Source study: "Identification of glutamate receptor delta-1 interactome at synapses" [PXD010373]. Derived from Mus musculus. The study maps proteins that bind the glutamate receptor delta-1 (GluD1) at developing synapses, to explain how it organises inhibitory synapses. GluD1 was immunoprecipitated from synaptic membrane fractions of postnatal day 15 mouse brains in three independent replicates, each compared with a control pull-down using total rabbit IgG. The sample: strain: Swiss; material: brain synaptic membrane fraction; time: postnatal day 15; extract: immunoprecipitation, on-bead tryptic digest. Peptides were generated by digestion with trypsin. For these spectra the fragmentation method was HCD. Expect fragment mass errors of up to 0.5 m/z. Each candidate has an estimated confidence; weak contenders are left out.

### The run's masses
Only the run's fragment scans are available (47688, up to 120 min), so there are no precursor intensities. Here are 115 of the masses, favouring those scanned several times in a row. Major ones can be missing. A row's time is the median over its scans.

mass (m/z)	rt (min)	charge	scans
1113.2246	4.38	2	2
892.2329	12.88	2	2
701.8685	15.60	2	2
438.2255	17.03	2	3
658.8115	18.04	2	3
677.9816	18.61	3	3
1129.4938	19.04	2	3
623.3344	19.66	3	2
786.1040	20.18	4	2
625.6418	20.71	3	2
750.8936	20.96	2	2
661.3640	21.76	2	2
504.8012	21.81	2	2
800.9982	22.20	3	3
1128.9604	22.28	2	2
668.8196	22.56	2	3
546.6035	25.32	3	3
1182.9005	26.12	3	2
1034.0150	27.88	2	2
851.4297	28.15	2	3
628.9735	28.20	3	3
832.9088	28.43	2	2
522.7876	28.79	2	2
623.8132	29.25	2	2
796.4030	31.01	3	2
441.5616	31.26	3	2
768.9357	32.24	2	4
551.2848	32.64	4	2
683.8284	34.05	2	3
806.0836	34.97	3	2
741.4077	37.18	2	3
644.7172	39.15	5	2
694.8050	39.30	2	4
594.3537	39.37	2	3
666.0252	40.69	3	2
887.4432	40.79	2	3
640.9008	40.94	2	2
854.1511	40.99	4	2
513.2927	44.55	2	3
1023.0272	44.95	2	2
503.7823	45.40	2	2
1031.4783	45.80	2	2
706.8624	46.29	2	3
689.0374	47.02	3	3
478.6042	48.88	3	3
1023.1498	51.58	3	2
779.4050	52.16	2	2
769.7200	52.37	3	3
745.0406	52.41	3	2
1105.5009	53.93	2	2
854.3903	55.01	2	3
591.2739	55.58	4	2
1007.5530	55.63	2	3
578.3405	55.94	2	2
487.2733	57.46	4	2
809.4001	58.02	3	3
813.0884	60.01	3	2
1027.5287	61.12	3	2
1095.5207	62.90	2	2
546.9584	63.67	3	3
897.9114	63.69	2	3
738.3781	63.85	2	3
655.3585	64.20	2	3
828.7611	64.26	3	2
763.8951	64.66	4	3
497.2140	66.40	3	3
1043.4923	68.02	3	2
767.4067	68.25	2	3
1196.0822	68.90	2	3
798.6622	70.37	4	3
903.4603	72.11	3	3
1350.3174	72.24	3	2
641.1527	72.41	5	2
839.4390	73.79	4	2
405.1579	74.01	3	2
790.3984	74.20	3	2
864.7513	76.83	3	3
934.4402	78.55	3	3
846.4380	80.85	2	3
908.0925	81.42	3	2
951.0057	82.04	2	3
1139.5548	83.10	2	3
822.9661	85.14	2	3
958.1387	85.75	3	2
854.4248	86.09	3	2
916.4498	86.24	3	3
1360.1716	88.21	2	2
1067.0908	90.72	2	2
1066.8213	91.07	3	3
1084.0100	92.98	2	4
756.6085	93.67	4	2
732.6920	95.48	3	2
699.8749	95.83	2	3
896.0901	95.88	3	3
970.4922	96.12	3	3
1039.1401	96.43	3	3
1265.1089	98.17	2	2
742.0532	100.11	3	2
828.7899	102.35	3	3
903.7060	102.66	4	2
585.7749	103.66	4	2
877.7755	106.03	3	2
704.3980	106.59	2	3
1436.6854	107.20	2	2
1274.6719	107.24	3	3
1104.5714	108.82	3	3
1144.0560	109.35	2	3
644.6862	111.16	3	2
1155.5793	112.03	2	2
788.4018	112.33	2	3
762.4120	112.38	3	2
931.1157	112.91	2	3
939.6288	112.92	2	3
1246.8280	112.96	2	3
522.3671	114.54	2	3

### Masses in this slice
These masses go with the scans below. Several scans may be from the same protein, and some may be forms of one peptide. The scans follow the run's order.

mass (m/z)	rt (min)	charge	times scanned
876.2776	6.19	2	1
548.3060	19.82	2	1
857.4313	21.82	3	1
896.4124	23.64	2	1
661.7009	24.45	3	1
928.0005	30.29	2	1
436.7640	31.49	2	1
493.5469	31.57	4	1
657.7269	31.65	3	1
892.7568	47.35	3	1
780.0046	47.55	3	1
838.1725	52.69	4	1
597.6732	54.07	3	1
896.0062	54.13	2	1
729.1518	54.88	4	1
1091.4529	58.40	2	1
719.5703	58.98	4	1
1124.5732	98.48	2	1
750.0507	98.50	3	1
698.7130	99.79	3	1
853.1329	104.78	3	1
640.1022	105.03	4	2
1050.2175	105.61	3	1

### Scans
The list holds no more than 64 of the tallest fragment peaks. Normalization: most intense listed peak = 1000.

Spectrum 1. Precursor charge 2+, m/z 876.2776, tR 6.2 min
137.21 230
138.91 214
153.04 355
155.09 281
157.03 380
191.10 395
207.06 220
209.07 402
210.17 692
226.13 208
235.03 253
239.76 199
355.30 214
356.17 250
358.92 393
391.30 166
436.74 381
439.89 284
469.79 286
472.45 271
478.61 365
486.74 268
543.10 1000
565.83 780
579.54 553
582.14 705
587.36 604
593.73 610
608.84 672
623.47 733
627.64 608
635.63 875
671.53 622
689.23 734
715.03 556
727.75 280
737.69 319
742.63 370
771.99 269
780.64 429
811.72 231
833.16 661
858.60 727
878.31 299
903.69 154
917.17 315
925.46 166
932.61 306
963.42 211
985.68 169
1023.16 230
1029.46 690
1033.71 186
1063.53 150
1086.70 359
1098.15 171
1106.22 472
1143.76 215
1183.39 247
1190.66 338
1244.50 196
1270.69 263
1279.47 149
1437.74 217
Match: none found

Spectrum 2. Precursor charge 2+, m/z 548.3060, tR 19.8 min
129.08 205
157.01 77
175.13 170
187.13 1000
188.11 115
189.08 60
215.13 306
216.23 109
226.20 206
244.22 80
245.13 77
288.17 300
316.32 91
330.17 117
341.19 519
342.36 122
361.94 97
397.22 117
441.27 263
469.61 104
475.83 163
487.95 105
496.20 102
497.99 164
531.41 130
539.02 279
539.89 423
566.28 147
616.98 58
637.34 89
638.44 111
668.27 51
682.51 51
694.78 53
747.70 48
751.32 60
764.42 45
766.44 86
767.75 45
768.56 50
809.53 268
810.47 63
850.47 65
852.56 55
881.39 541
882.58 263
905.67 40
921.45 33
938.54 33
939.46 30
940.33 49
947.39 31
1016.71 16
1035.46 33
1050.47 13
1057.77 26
Match: TLDEAPKPPK (very high, 99%)
Protein: Misshapen-like kinase 1 (Mink1, Q9JM52)
Marked peaks: 129.08 is y1-18, 187.13 is a2, 215.13 is b2, 226.20 is y2-18, 244.22 is y2, 330.17 is b3, 341.19 is y3, 441.27 is b4-18 or y8^2, 497.99 is y9^2, 566.28 is y5, 637.34 is y6, 766.44 is y7, 852.56 is b8, 881.39 is y8, 882.58 is y8 13C, 921.45 is a9

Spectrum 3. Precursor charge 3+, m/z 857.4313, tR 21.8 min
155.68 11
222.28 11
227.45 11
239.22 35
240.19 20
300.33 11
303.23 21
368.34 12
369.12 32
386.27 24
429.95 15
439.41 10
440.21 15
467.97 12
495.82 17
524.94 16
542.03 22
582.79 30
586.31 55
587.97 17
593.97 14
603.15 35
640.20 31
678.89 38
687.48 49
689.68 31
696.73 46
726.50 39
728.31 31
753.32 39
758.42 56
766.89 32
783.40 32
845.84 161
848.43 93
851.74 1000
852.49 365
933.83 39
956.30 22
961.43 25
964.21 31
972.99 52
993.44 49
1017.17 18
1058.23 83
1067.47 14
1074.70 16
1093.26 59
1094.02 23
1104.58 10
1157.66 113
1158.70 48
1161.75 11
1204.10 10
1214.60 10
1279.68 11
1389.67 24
Match: QKEAGLSQSHDDLSNTTATPSVRK (high, 90%)
Protein: Phospholipid transfer protein C2CD2L (C2cd2l, Q80X80)
Marked peaks: 239.22 is b2-18, 303.23 is y2, 369.12 is b3-17, 386.27 is b3, 586.31 is y5, 687.48 is y6, 758.42 is y7, 851.74 is prec-18^3, 1093.26 is y21^2, 1157.66 is y22^2, 1389.67 is y13

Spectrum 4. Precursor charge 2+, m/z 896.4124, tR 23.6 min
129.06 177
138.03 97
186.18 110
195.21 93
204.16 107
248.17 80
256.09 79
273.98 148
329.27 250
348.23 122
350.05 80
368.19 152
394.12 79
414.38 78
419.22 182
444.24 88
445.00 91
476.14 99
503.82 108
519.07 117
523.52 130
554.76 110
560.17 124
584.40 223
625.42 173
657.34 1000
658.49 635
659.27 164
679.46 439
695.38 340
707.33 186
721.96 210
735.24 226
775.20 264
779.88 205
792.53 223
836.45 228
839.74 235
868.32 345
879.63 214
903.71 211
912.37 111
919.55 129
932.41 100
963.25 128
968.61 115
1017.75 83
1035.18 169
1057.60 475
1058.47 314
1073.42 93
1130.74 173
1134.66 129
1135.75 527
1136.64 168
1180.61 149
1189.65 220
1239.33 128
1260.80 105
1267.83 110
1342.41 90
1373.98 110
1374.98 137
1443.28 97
Match: ADSSDKMPNDQALGSAGK (high, 90%)
Protein: Neogenin (Neo1, P97798)
Marked peaks: 129.06 is y1-18, 186.18 is y2-18, 204.16 is y2, 256.09 is b3-18, 273.98 is b3, 419.22 is y5, 476.14 is b5, 735.24 is b7, 1057.60 is y11, 1058.47 is y11 13C, 1189.65 is b11

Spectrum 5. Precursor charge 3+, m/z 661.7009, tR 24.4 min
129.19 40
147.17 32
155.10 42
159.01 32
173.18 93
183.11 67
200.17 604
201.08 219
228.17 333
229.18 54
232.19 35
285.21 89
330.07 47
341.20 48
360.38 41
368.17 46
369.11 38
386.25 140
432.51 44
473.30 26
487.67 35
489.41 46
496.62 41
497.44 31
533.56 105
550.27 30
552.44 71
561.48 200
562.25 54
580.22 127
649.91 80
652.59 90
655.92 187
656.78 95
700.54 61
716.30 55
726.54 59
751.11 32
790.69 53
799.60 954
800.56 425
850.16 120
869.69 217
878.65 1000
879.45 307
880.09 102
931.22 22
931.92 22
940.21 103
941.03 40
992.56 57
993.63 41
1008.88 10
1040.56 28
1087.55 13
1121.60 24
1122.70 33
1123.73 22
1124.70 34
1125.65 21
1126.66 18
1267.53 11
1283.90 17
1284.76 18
Match: NLGTPTSSTPRPSITPTKK (very high, 99%)
Protein: Phospholipid transfer protein C2CD2L (C2cd2l, Q80X80)
Marked peaks: 147.17 is y1, 200.17 is a2, 228.17 is b2, 285.21 is b3, 368.17 is b4-18, 386.25 is b4, 473.30 is y4, 533.56 is y15^3, 580.22 is y17-18^3, 655.92 is prec-18^3, 700.54 is y13^2, 751.11 is y14^2, 799.60 is y15^2, 850.16 is y16^2, 869.69 is y17-18^2, 878.65 is y17^2, 1124.70 is y10, 1125.65 is y10 13C

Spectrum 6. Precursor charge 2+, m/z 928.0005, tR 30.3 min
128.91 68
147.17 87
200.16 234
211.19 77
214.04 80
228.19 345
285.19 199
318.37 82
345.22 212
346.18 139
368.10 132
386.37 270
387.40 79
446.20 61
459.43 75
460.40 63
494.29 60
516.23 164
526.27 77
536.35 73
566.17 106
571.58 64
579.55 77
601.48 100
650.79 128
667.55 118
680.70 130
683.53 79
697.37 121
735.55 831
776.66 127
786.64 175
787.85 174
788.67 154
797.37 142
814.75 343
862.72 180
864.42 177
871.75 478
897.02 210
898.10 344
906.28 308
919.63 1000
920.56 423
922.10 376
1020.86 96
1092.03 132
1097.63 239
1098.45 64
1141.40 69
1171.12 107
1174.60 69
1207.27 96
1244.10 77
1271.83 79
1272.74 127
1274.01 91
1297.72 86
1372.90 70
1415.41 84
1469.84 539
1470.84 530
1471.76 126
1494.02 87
Against scan 5, this peptide measures about 128.09 Da lighter. Shared peaks include that scan's b2, b3, b4 and y1. Shifted by that mass, divided by the ion's charge: scan 5's y4 to 345.22 (y3 here), y15^2 to 735.55 (y14^2 here), y17^2 to 814.75 (y16^2 here).
Match: NLGTPTSSTPRPSITPTK (very high, 99%)
Protein: Phospholipid transfer protein C2CD2L (C2cd2l, Q80X80)
Marked peaks: 147.17 is y1, 200.16 is a2, 211.19 is b2-17, 228.19 is b2, 285.19 is b3, 345.22 is y3, 368.10 is b4-18, 386.37 is b4, 387.40 is b4 13C, 446.20 is y4, 735.55 is y14^2, 814.75 is y16^2, 1097.63 is y10, 1098.45 is y10 13C, 1271.83 is y12, 1372.90 is y13, 1469.84 is y14, 1470.84 is y14 13C

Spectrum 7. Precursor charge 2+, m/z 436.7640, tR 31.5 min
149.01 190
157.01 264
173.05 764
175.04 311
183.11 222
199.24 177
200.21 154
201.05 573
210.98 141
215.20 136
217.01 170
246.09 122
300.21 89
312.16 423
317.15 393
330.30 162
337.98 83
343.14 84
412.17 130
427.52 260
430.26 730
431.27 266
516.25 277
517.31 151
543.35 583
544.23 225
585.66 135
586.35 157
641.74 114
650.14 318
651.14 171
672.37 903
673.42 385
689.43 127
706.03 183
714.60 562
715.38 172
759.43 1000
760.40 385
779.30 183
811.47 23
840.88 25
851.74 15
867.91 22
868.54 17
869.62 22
Match: LSEIIAAR (very high, 99%)
Protein: Protein tweety homolog 2 (Ttyh2, Q3TH73)
Marked peaks: 157.01 is y1-18, 173.05 is a2, 175.04 is y1, 183.11 is b2-18, 201.05 is b2, 246.09 is y2, 300.21 is y3-17, 312.16 is b3-18, 317.15 is y3, 430.26 is y4, 431.27 is y4 13C, 543.35 is y5, 544.23 is y5 13C, 672.37 is y6, 673.42 is y6 13C, 759.43 is y7, 760.40 is y7 13C

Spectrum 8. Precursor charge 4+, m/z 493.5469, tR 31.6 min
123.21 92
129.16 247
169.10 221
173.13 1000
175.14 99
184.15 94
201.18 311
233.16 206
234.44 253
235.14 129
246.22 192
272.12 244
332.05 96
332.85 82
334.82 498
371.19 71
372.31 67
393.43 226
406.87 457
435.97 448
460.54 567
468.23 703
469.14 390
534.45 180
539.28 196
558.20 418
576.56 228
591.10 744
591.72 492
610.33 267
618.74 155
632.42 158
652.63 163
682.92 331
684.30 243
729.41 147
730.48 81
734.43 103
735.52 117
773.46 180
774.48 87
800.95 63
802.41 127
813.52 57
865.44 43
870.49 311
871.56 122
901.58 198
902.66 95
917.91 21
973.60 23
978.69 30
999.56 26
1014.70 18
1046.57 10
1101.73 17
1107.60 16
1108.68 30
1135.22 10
Match: SLVAHRVPLKPYAAPVPR (very high, 99%)
Protein: Misshapen-like kinase 1 (Mink1, Q9JM52)
Marked peaks: 173.13 is a2, 175.14 is y1, 201.18 is b2, 272.12 is y2, 435.97 is y8^2, 468.23 is y4, 534.45 is y14^3 or b15^3, 539.28 is y5, 558.20 is y15^3, 591.10 is y16^3 or b11-18^2, 610.33 is y6, 773.46 is y7, 774.48 is y7 13C, 870.49 is y8, 871.56 is y8 13C, 973.60 is b9, 1101.73 is b10

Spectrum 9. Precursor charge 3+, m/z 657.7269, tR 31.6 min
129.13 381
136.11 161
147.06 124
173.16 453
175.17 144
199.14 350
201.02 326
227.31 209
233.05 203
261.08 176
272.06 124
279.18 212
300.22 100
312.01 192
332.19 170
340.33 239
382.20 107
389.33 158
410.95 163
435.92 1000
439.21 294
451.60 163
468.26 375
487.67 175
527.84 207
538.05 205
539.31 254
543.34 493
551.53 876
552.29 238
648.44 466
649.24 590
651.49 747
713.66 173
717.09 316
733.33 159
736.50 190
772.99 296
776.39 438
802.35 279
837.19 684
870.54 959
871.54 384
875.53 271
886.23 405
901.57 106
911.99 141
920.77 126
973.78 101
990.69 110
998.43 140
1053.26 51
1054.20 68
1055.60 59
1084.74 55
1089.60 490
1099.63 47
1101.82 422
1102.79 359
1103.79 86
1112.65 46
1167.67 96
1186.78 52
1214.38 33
Same neutral mass as scan 8, at another charge and at about the same time. Shared peaks include that scan's b2, b10, y1, y2, y4, y5, y8 and y8^2.
Match: SLVAHRVPLKPYAAPVPR (very high, 99%)
Protein: Misshapen-like kinase 1 (Mink1, Q9JM52)
Marked peaks: 136.11 is imm. Y, 173.16 is a2, 175.17 is y1, 201.02 is b2, 272.06 is y2, 300.22 is b3, 382.20 is b7^2, 435.92 is y8^2, 468.26 is y4, 487.67 is b9^2, 539.31 is y5, 551.53 is b10^2, 717.09 is b13^2, 870.54 is y8, 871.54 is y8 13C, 886.23 is y16^2, 998.43 is y9, 1084.74 is b10-17, 1101.82 is b10, 1102.79 is b10 13C

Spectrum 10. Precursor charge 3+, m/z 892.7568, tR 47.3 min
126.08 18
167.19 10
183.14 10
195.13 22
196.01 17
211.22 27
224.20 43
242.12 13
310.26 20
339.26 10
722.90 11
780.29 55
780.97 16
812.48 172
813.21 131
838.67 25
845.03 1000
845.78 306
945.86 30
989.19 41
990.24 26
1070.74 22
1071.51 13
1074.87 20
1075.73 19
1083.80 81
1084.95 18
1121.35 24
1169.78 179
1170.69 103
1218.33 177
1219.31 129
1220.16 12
Match: GSPPPTYSPSMRPTYMSVADEHLR (high, 90%)
Protein: Protein tweety homolog 2 (Ttyh2, Q3TH73)
Marked peaks: 224.20 is b3-18, 242.12 is b3, 339.26 is b4, 780.29 is y20^3, 812.48 is y21^3, 845.03 is y22^3, 945.86 is y16^2, 989.19 is y17^2, 1070.74 is y18^2, 1121.35 is y19^2, 1169.78 is y20^2, 1218.33 is y21^2

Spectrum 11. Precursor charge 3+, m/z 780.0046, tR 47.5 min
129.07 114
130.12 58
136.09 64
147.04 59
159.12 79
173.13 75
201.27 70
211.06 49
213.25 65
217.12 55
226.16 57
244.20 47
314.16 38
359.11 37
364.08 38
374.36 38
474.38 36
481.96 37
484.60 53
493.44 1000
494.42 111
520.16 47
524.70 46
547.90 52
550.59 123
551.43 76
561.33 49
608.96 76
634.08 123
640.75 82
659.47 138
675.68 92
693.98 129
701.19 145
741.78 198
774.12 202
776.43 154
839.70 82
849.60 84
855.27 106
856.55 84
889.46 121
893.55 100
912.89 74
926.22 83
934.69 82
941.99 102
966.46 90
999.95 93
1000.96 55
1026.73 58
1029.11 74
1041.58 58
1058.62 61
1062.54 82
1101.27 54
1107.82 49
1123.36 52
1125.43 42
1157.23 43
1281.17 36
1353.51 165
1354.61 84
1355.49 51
Match: DRDYDDIDDDDPFNPQARR (high, 85%)
Protein: Protein tweety homolog 2 (Ttyh2, Q3TH73)
Marked peaks: 493.44 is y8^2, 550.59 is b4, 741.78 is y6, 856.55 is b14^2, 893.55 is b7, 1353.51 is b11, 1354.61 is b11 13C

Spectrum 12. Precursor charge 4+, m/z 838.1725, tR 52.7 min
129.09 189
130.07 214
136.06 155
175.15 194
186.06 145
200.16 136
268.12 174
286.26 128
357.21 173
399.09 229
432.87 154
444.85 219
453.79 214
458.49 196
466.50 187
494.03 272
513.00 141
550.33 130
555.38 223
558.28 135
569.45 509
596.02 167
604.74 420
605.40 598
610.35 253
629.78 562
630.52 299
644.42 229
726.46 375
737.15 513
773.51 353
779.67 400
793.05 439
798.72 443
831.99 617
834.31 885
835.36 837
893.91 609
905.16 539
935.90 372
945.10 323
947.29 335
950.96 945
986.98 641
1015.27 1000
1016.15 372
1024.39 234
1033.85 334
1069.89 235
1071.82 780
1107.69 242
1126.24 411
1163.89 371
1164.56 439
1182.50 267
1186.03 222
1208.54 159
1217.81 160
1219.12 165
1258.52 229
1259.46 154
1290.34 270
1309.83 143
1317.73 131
Match: TVQHQDSQVNALEITPDRSMIAAAGYQHIR (very high, 99%)
Protein: Target of rapamycin complex subunit LST8 (Mlst8, Q9DCJ1)
Marked peaks: 136.06 is imm. Y, 175.15 is y1, 399.09 is b7^2, 458.49 is y8^2, 494.03 is y9^2, 550.33 is y10^2, 569.45 is b10^2, 604.74 is b11^2, 773.51 is y6, 893.91 is y16^2, 950.96 is y17^2, 1015.27 is y18^2, 1071.82 is y19^2, 1126.24 is b20^2, 1164.56 is y21^2, 1182.50 is b21^2, 1208.54 is b11, 1317.73 is y12 or b25^2

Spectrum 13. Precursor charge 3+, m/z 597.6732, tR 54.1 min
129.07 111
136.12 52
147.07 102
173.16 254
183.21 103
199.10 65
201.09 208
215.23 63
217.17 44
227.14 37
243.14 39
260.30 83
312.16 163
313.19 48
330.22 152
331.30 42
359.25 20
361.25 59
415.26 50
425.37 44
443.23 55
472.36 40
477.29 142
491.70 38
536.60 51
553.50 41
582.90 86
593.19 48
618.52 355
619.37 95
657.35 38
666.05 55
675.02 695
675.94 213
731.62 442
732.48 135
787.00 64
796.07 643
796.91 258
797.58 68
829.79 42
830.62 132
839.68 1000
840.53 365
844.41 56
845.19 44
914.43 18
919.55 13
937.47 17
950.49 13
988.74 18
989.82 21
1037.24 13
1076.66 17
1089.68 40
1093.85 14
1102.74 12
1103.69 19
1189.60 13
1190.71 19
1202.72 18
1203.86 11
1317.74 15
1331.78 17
Match: LSEIIAARGDYIQTLK (very high, 99%)
Protein: Protein tweety homolog 2 (Ttyh2, Q3TH73)
Marked peaks: 129.07 is y1-18, 136.12 is imm. Y, 147.07 is y1, 173.16 is a2, 183.21 is b2-18, 201.09 is b2, 243.14 is y2-17, 260.30 is y2, 312.16 is b3-18, 330.22 is b3, 361.25 is y3, 415.26 is a4, 425.37 is b4-18, 443.23 is b4, 472.36 is y4-17, 582.90 is y10^2, 618.52 is y11^2, 666.05 is y12-18^2, 675.02 is y12^2, 731.62 is y13^2, 787.00 is y14-18^2, 796.07 is y14^2, 830.62 is y15-18^2, 839.68 is y15^2, 937.47 is y8, 1189.60 is b11

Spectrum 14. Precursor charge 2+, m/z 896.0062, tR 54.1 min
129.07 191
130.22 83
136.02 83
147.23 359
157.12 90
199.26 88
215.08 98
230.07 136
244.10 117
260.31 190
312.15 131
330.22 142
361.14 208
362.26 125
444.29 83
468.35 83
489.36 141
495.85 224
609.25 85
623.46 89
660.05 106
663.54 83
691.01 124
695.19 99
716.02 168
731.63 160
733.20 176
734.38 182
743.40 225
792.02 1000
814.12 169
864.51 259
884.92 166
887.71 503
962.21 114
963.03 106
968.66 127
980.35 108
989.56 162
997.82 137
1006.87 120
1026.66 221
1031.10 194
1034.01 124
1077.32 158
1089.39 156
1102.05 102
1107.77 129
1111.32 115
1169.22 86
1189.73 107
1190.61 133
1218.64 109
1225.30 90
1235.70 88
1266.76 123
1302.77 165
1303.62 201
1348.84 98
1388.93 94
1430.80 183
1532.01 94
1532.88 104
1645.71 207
Same neutral mass as scan 13, in a different charge state and at about the same time. The peaks in common include scan 13's b3, b11, y1, y2 and y13^2.
Match: LSEIIAARGDYIQTLK (very high, 99%)
Protein: Protein tweety homolog 2 (Ttyh2, Q3TH73)
Marked peaks: 129.07 is y1-18, 136.02 is imm. Y, 147.23 is y1, 260.31 is y2, 312.15 is b3-18, 330.22 is b3, 489.36 is y4, 716.02 is b13^2, 731.63 is y13^2, 1026.66 is b10, 1189.73 is b11, 1235.70 is y11, 1302.77 is b12, 1348.84 is y12, 1430.80 is b13, 1532.01 is b14, 1532.88 is b14 13C

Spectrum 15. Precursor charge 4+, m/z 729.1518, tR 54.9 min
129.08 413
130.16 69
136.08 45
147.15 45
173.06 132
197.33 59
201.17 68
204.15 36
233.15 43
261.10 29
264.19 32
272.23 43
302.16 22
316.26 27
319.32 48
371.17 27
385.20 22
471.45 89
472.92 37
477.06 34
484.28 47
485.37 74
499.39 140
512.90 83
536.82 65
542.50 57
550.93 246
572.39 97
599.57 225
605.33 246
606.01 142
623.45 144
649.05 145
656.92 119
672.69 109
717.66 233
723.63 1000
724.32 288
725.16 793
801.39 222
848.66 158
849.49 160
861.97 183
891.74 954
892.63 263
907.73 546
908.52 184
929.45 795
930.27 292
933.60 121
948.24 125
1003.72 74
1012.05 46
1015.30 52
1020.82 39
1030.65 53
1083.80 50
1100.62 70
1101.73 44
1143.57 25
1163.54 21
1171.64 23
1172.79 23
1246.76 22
Match: KIELDRTIMPDGTVVTTVTTVQSRPR (very high, 99%)
Protein: Phospholipid transfer protein C2CD2L (C2cd2l, Q80X80)
Marked peaks: 272.23 is y2, 371.17 is b3, 472.92 is y8^2, 484.28 is b4, 550.93 is b9^2, 605.33 is y17^3, 623.45 is y11^2, 649.05 is y18^3, 656.92 is b11^2, 724.32 is y6-18, 801.39 is y15^2, 848.66 is y23^3, 891.74 is y24^3, 907.73 is y17^2, 929.45 is y25^3, 1100.62 is b9, 1101.73 is b9 13C

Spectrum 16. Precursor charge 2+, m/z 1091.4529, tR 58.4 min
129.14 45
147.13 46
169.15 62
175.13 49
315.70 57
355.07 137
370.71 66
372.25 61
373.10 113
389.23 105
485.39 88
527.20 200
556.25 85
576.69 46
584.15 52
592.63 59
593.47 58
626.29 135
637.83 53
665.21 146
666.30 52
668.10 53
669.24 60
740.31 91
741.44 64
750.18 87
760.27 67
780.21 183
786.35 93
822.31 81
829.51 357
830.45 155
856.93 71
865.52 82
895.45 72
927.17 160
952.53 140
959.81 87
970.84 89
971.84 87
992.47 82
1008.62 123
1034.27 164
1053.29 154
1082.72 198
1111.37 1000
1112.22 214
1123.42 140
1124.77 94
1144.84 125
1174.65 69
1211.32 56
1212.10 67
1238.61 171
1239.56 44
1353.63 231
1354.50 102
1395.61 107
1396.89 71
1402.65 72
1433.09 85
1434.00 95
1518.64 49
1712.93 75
Match: DRDYDDIDDDDPFNPQAR (high, 90%)
Protein: Protein tweety homolog 2 (Ttyh2, Q3TH73)
Marked peaks: 175.13 is y1, 665.21 is b5, 666.30 is b5 13C, 780.21 is b6, 829.51 is y7, 830.45 is y7 13C, 865.52 is a7, 1008.62 is b8, 1034.27 is y17^2, 1082.72 is prec-18^2, 1123.42 is b9, 1174.65 is y10, 1238.61 is b10, 1239.56 is b10 13C, 1353.63 is b11, 1354.50 is b11 13C, 1402.65 is y12

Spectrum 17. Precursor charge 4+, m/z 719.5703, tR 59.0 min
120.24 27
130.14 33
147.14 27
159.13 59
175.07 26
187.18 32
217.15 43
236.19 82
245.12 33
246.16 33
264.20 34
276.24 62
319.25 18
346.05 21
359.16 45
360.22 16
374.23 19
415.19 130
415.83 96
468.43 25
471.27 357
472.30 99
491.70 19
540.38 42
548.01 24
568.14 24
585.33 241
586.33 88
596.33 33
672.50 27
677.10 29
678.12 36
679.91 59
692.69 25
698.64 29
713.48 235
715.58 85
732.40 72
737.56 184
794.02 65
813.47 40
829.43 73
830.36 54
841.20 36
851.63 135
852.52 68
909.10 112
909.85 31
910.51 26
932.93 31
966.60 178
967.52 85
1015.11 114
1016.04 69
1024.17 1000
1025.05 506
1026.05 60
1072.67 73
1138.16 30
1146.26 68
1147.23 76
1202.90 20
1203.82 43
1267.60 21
Match: YFINRDRDYDDIDDDDPFNPQAR (very high, 99%)
Protein: Protein tweety homolog 2 (Ttyh2, Q3TH73)
Marked peaks: 120.24 is imm. F, 175.07 is y1, 236.19 is y4^2, 246.16 is y2, 374.23 is y3, 415.19 is y7^2, 471.27 is y4, 472.30 is y4 13C, 585.33 is y5, 586.33 is y5 13C, 679.91 is b10^2, 732.40 is y6, 737.56 is b11^2, 794.02 is b12^2, 829.43 is y7, 851.63 is b13^2, 909.10 is b14^2, 966.60 is b15^2, 1015.11 is b16-18^2, 1024.17 is b16^2, 1072.67 is b17^2, 1146.26 is b18^2

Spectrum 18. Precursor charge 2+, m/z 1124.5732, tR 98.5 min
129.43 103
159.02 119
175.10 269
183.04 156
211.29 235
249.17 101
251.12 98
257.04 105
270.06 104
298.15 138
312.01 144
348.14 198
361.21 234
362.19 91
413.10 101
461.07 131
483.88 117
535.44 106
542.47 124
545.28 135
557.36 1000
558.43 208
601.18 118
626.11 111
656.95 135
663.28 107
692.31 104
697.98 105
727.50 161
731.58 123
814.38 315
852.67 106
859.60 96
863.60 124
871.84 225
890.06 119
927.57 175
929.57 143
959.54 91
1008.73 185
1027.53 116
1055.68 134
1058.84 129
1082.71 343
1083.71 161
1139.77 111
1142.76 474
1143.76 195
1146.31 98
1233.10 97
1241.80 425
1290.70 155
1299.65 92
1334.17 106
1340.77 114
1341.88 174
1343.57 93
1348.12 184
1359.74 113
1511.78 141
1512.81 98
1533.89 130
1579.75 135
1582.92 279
Match: FMQQMAGNVVSQLSGLPVWR (very high, 99%)
Protein: Protein tweety homolog 2 (Ttyh2, Q3TH73)
Marked peaks: 159.02 is imm. W, 175.10 is y1, 251.12 is a2, 361.21 is y2, 557.36 is y4, 558.43 is y4 13C, 727.50 is y6, 814.38 is y7, 927.57 is y8, 1055.68 is y9, 1142.76 is y10, 1143.76 is y10 13C, 1241.80 is y11, 1340.77 is y12, 1511.78 is y14, 1512.81 is y14 13C, 1582.92 is y15

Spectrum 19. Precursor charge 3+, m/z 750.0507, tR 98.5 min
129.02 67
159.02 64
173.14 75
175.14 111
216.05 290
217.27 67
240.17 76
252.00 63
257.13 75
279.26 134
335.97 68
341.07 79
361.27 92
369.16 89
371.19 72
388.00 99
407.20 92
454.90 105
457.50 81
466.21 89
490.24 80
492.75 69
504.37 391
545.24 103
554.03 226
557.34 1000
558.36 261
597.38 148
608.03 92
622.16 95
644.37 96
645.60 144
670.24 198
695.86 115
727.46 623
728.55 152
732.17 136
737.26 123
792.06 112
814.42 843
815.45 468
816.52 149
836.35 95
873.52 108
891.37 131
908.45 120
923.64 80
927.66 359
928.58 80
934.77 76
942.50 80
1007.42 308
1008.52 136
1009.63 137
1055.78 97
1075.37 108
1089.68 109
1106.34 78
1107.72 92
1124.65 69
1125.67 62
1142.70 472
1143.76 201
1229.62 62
The same neutral mass as scan 18, in a different charge state and at about the same time. The peaks in common include that scan's y1, y2, y4, y6, y7, y8, y9 and y10.
Match: FMQQMAGNVVSQLSGLPVWR (very high, 99%)
Protein: Protein tweety homolog 2 (Ttyh2, Q3TH73)
Marked peaks: 159.02 is imm. W, 175.14 is y1, 279.26 is b2 or y4^2, 335.97 is y5^2, 361.27 is y2, 407.20 is b3, 454.90 is b8^2, 504.37 is b9^2, 554.03 is b10^2, 557.34 is y4, 558.36 is y4 13C, 597.38 is b11^2, 670.24 is y5, 727.46 is y6, 728.55 is y6 13C, 737.26 is b6, 792.06 is y15^2, 814.42 is y7, 815.45 is y7 13C, 891.37 is b8-17, 908.45 is b8, 927.66 is y8, 928.58 is y8 13C, 1007.42 is b9, 1008.52 is b9 13C, 1055.78 is y9, 1106.34 is b10, 1124.65 is y10-18, 1142.70 is y10, 1143.76 is y10 13C

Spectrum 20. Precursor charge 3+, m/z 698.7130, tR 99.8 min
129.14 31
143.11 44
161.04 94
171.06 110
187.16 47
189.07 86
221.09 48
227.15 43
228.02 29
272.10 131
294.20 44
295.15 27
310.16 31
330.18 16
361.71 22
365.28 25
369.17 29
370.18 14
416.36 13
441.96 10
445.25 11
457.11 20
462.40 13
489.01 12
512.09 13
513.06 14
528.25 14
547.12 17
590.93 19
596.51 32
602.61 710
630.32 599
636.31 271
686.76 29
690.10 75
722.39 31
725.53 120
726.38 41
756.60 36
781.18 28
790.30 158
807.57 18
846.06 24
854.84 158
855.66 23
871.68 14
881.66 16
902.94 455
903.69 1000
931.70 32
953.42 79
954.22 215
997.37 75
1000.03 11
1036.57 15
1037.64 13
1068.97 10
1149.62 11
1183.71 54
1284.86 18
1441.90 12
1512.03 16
Match: TSTPEEAGVRGLLASLFAFK (very high, 99%)
Protein: Phospholipid transfer protein C2CD2L (C2cd2l, Q80X80)
Marked peaks: 129.14 is y1-18, 161.04 is a2, 171.06 is b2-18, 189.07 is b2, 272.10 is b3-18, 294.20 is y2, 365.28 is y3, 369.17 is b4-18, 602.61 is y17^3, 630.32 is y18-18^3, 636.31 is y18^3, 690.10 is y13^2, 725.53 is y14^2, 781.18 is y15-18^2, 790.30 is y15^2, 854.84 is y16^2, 902.94 is y17^2, 953.42 is y18^2, 997.37 is y19^2

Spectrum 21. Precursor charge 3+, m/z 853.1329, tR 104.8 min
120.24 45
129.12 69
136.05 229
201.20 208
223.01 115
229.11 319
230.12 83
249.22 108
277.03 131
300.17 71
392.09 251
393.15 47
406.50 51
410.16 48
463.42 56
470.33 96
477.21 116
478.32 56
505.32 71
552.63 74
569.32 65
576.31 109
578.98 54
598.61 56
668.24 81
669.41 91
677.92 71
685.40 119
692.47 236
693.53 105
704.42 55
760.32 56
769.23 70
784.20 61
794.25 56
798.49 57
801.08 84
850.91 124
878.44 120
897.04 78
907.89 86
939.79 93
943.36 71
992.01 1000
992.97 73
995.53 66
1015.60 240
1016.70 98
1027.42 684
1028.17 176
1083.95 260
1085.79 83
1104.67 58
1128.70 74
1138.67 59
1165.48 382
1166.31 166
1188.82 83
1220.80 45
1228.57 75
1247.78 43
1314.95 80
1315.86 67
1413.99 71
Match: VEYIAPWWVVWLHSVPHLGLR (very high, 99%)
Protein: Protein tweety homolog 2 (Ttyh2, Q3TH73)
Marked peaks: 136.05 is imm. Y, 201.20 is a2, 229.11 is b2, 392.09 is b3, 393.15 is b3 13C, 505.32 is b4, 576.31 is b5, 685.40 is y17^3, 692.47 is y6, 693.53 is y6 13C, 878.44 is y8, 992.01 is y16^2, 1015.60 is y9, 1016.70 is y9 13C, 1027.42 is y17^2 or b8-18, 1083.95 is y18^2, 1128.70 is y10, 1165.48 is y19^2, 1220.80 is y20-18^2

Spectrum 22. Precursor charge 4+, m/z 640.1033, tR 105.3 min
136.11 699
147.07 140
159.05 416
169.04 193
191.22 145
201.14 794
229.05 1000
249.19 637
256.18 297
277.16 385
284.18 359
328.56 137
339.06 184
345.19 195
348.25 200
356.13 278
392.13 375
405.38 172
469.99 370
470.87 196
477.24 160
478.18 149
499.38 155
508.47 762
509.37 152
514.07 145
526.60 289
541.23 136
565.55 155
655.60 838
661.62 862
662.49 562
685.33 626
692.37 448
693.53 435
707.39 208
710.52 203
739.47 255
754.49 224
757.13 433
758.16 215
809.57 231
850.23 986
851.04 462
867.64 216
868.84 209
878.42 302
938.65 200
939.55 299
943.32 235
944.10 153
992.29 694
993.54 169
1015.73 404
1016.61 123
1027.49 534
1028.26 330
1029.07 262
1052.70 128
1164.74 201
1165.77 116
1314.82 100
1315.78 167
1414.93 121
Same neutral mass as scan 21, at another charge. Shared peaks include scan 21's b2, b3, y6, y8, y9 and y17^3.
Match: VEYIAPWWVVWLHSVPHLGLR (very high, 99%)
Protein: Protein tweety homolog 2 (Ttyh2, Q3TH73)
Marked peaks: 136.11 is imm. Y, 159.05 is imm. W, 201.14 is a2, 229.05 is b2, 345.19 is y3, 392.13 is b3, 477.24 is a4, 508.47 is y9^2, 661.62 is y16^3, 685.33 is y17^3, 692.37 is y6, 707.39 is y12^2, 757.13 is y13^2, 850.23 is y14^2, 878.42 is y8, 943.32 is y15^2, 1015.73 is y9, 1016.61 is y9 13C, 1027.49 is y17^2 or b8-18, 1314.82 is y11

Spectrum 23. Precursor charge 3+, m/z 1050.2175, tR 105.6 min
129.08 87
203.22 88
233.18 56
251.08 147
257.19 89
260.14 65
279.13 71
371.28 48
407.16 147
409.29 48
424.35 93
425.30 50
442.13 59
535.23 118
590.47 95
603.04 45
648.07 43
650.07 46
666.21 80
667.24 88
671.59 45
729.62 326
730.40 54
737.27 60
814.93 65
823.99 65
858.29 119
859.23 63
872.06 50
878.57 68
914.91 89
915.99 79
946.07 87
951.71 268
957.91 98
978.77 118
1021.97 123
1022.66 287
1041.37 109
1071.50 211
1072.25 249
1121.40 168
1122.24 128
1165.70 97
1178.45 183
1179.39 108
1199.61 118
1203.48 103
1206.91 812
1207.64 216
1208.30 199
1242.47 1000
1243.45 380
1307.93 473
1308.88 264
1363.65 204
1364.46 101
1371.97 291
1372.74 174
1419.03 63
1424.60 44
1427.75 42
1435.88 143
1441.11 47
Relative to scan 19, the neutral mass is about 900.50 Da heavier. Recurring here: scan 19's b3 and b6. Moved by the same mass, divided by the ion's charge: that scan's y15^2 to 1242.47 (y23^2 here).
Match: FMQQMAGNVVSQLSGLPVWREVTTQLTK (very high, 99%)
Protein: Protein tweety homolog 2 (Ttyh2, Q3TH73)
Marked peaks: 129.08 is y1-18, 251.08 is a2, 279.13 is b2, 407.16 is b3, 535.23 is b4, 590.47 is y5, 666.21 is b5, 729.62 is y12^2, 737.27 is b6, 814.93 is y14^2, 858.29 is y15^2, 914.91 is y16^2 or y25^3, 957.91 is y26^3, 978.77 is y17^2, 1021.97 is y18^2, 1071.50 is y19^2, 1121.40 is y20^2, 1178.45 is y21^2, 1206.91 is y22^2, 1242.47 is y23^2, 1307.93 is y24^2, 1371.97 is y25^2, 1435.88 is y26^2

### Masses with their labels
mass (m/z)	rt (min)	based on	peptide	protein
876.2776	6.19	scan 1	unassigned	-
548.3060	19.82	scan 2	TLDEAPKPPK	Mink1
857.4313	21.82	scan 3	QKEAGLSQSHDDLSNTTATPSVRK	C2cd2l
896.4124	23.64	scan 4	ADSSDKMPNDQALGSAGK	Neo1
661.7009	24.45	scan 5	NLGTPTSSTPRPSITPTKK	C2cd2l
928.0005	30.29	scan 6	NLGTPTSSTPRPSITPTK	C2cd2l
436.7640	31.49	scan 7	LSEIIAAR	Ttyh2
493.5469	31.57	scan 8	SLVAHRVPLKPYAAPVPR	Mink1
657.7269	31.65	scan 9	SLVAHRVPLKPYAAPVPR	Mink1
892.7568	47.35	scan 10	GSPPPTYSPSMRPTYMSVADEHLR	Ttyh2
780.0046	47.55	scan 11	DRDYDDIDDDDPFNPQARR	Ttyh2
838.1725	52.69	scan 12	TVQHQDSQVNALEITPDRSMIAAAGYQHIR	Mlst8
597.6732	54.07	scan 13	LSEIIAARGDYIQTLK	Ttyh2
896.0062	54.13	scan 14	LSEIIAARGDYIQTLK	Ttyh2
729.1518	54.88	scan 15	KIELDRTIMPDGTVVTTVTTVQSRPR	C2cd2l
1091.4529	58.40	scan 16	DRDYDDIDDDDPFNPQAR	Ttyh2
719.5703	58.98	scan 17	YFINRDRDYDDIDDDDPFNPQAR	Ttyh2
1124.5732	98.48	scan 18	FMQQMAGNVVSQLSGLPVWR	Ttyh2
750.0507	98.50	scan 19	FMQQMAGNVVSQLSGLPVWR	Ttyh2
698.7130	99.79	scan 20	TSTPEEAGVRGLLASLFAFK	C2cd2l
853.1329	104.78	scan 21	VEYIAPWWVVWLHSVPHLGLR	Ttyh2
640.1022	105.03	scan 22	VEYIAPWWVVWLHSVPHLGLR	Ttyh2
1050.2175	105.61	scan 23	FMQQMAGNVVSQLSGLPVWREVTTQLTK	Ttyh2

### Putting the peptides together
- Scans 2, 8 and 9: 2 peptides of Misshapen-like kinase 1 (Mink1, Q9JM52). These scans cover residues 583-600 and 785-794 of its 1308 residues.
- Scans 3, 5, 6, 15 and 20: 5 peptides of Phospholipid transfer protein C2CD2L (C2cd2l, Q80X80). These scans cover residues 77-96, 414-457 and 654-677 of its 706 residues.
- Scans 7, 10, 11, 13, 14, 16, 17, 18, 19, 21, 22 and 23: 9 peptides of Protein tweety homolog 2 (Ttyh2, Q3TH73). These scans cover residues 6-26, 157-200, 416-439 and 503-526 of its 532 residues.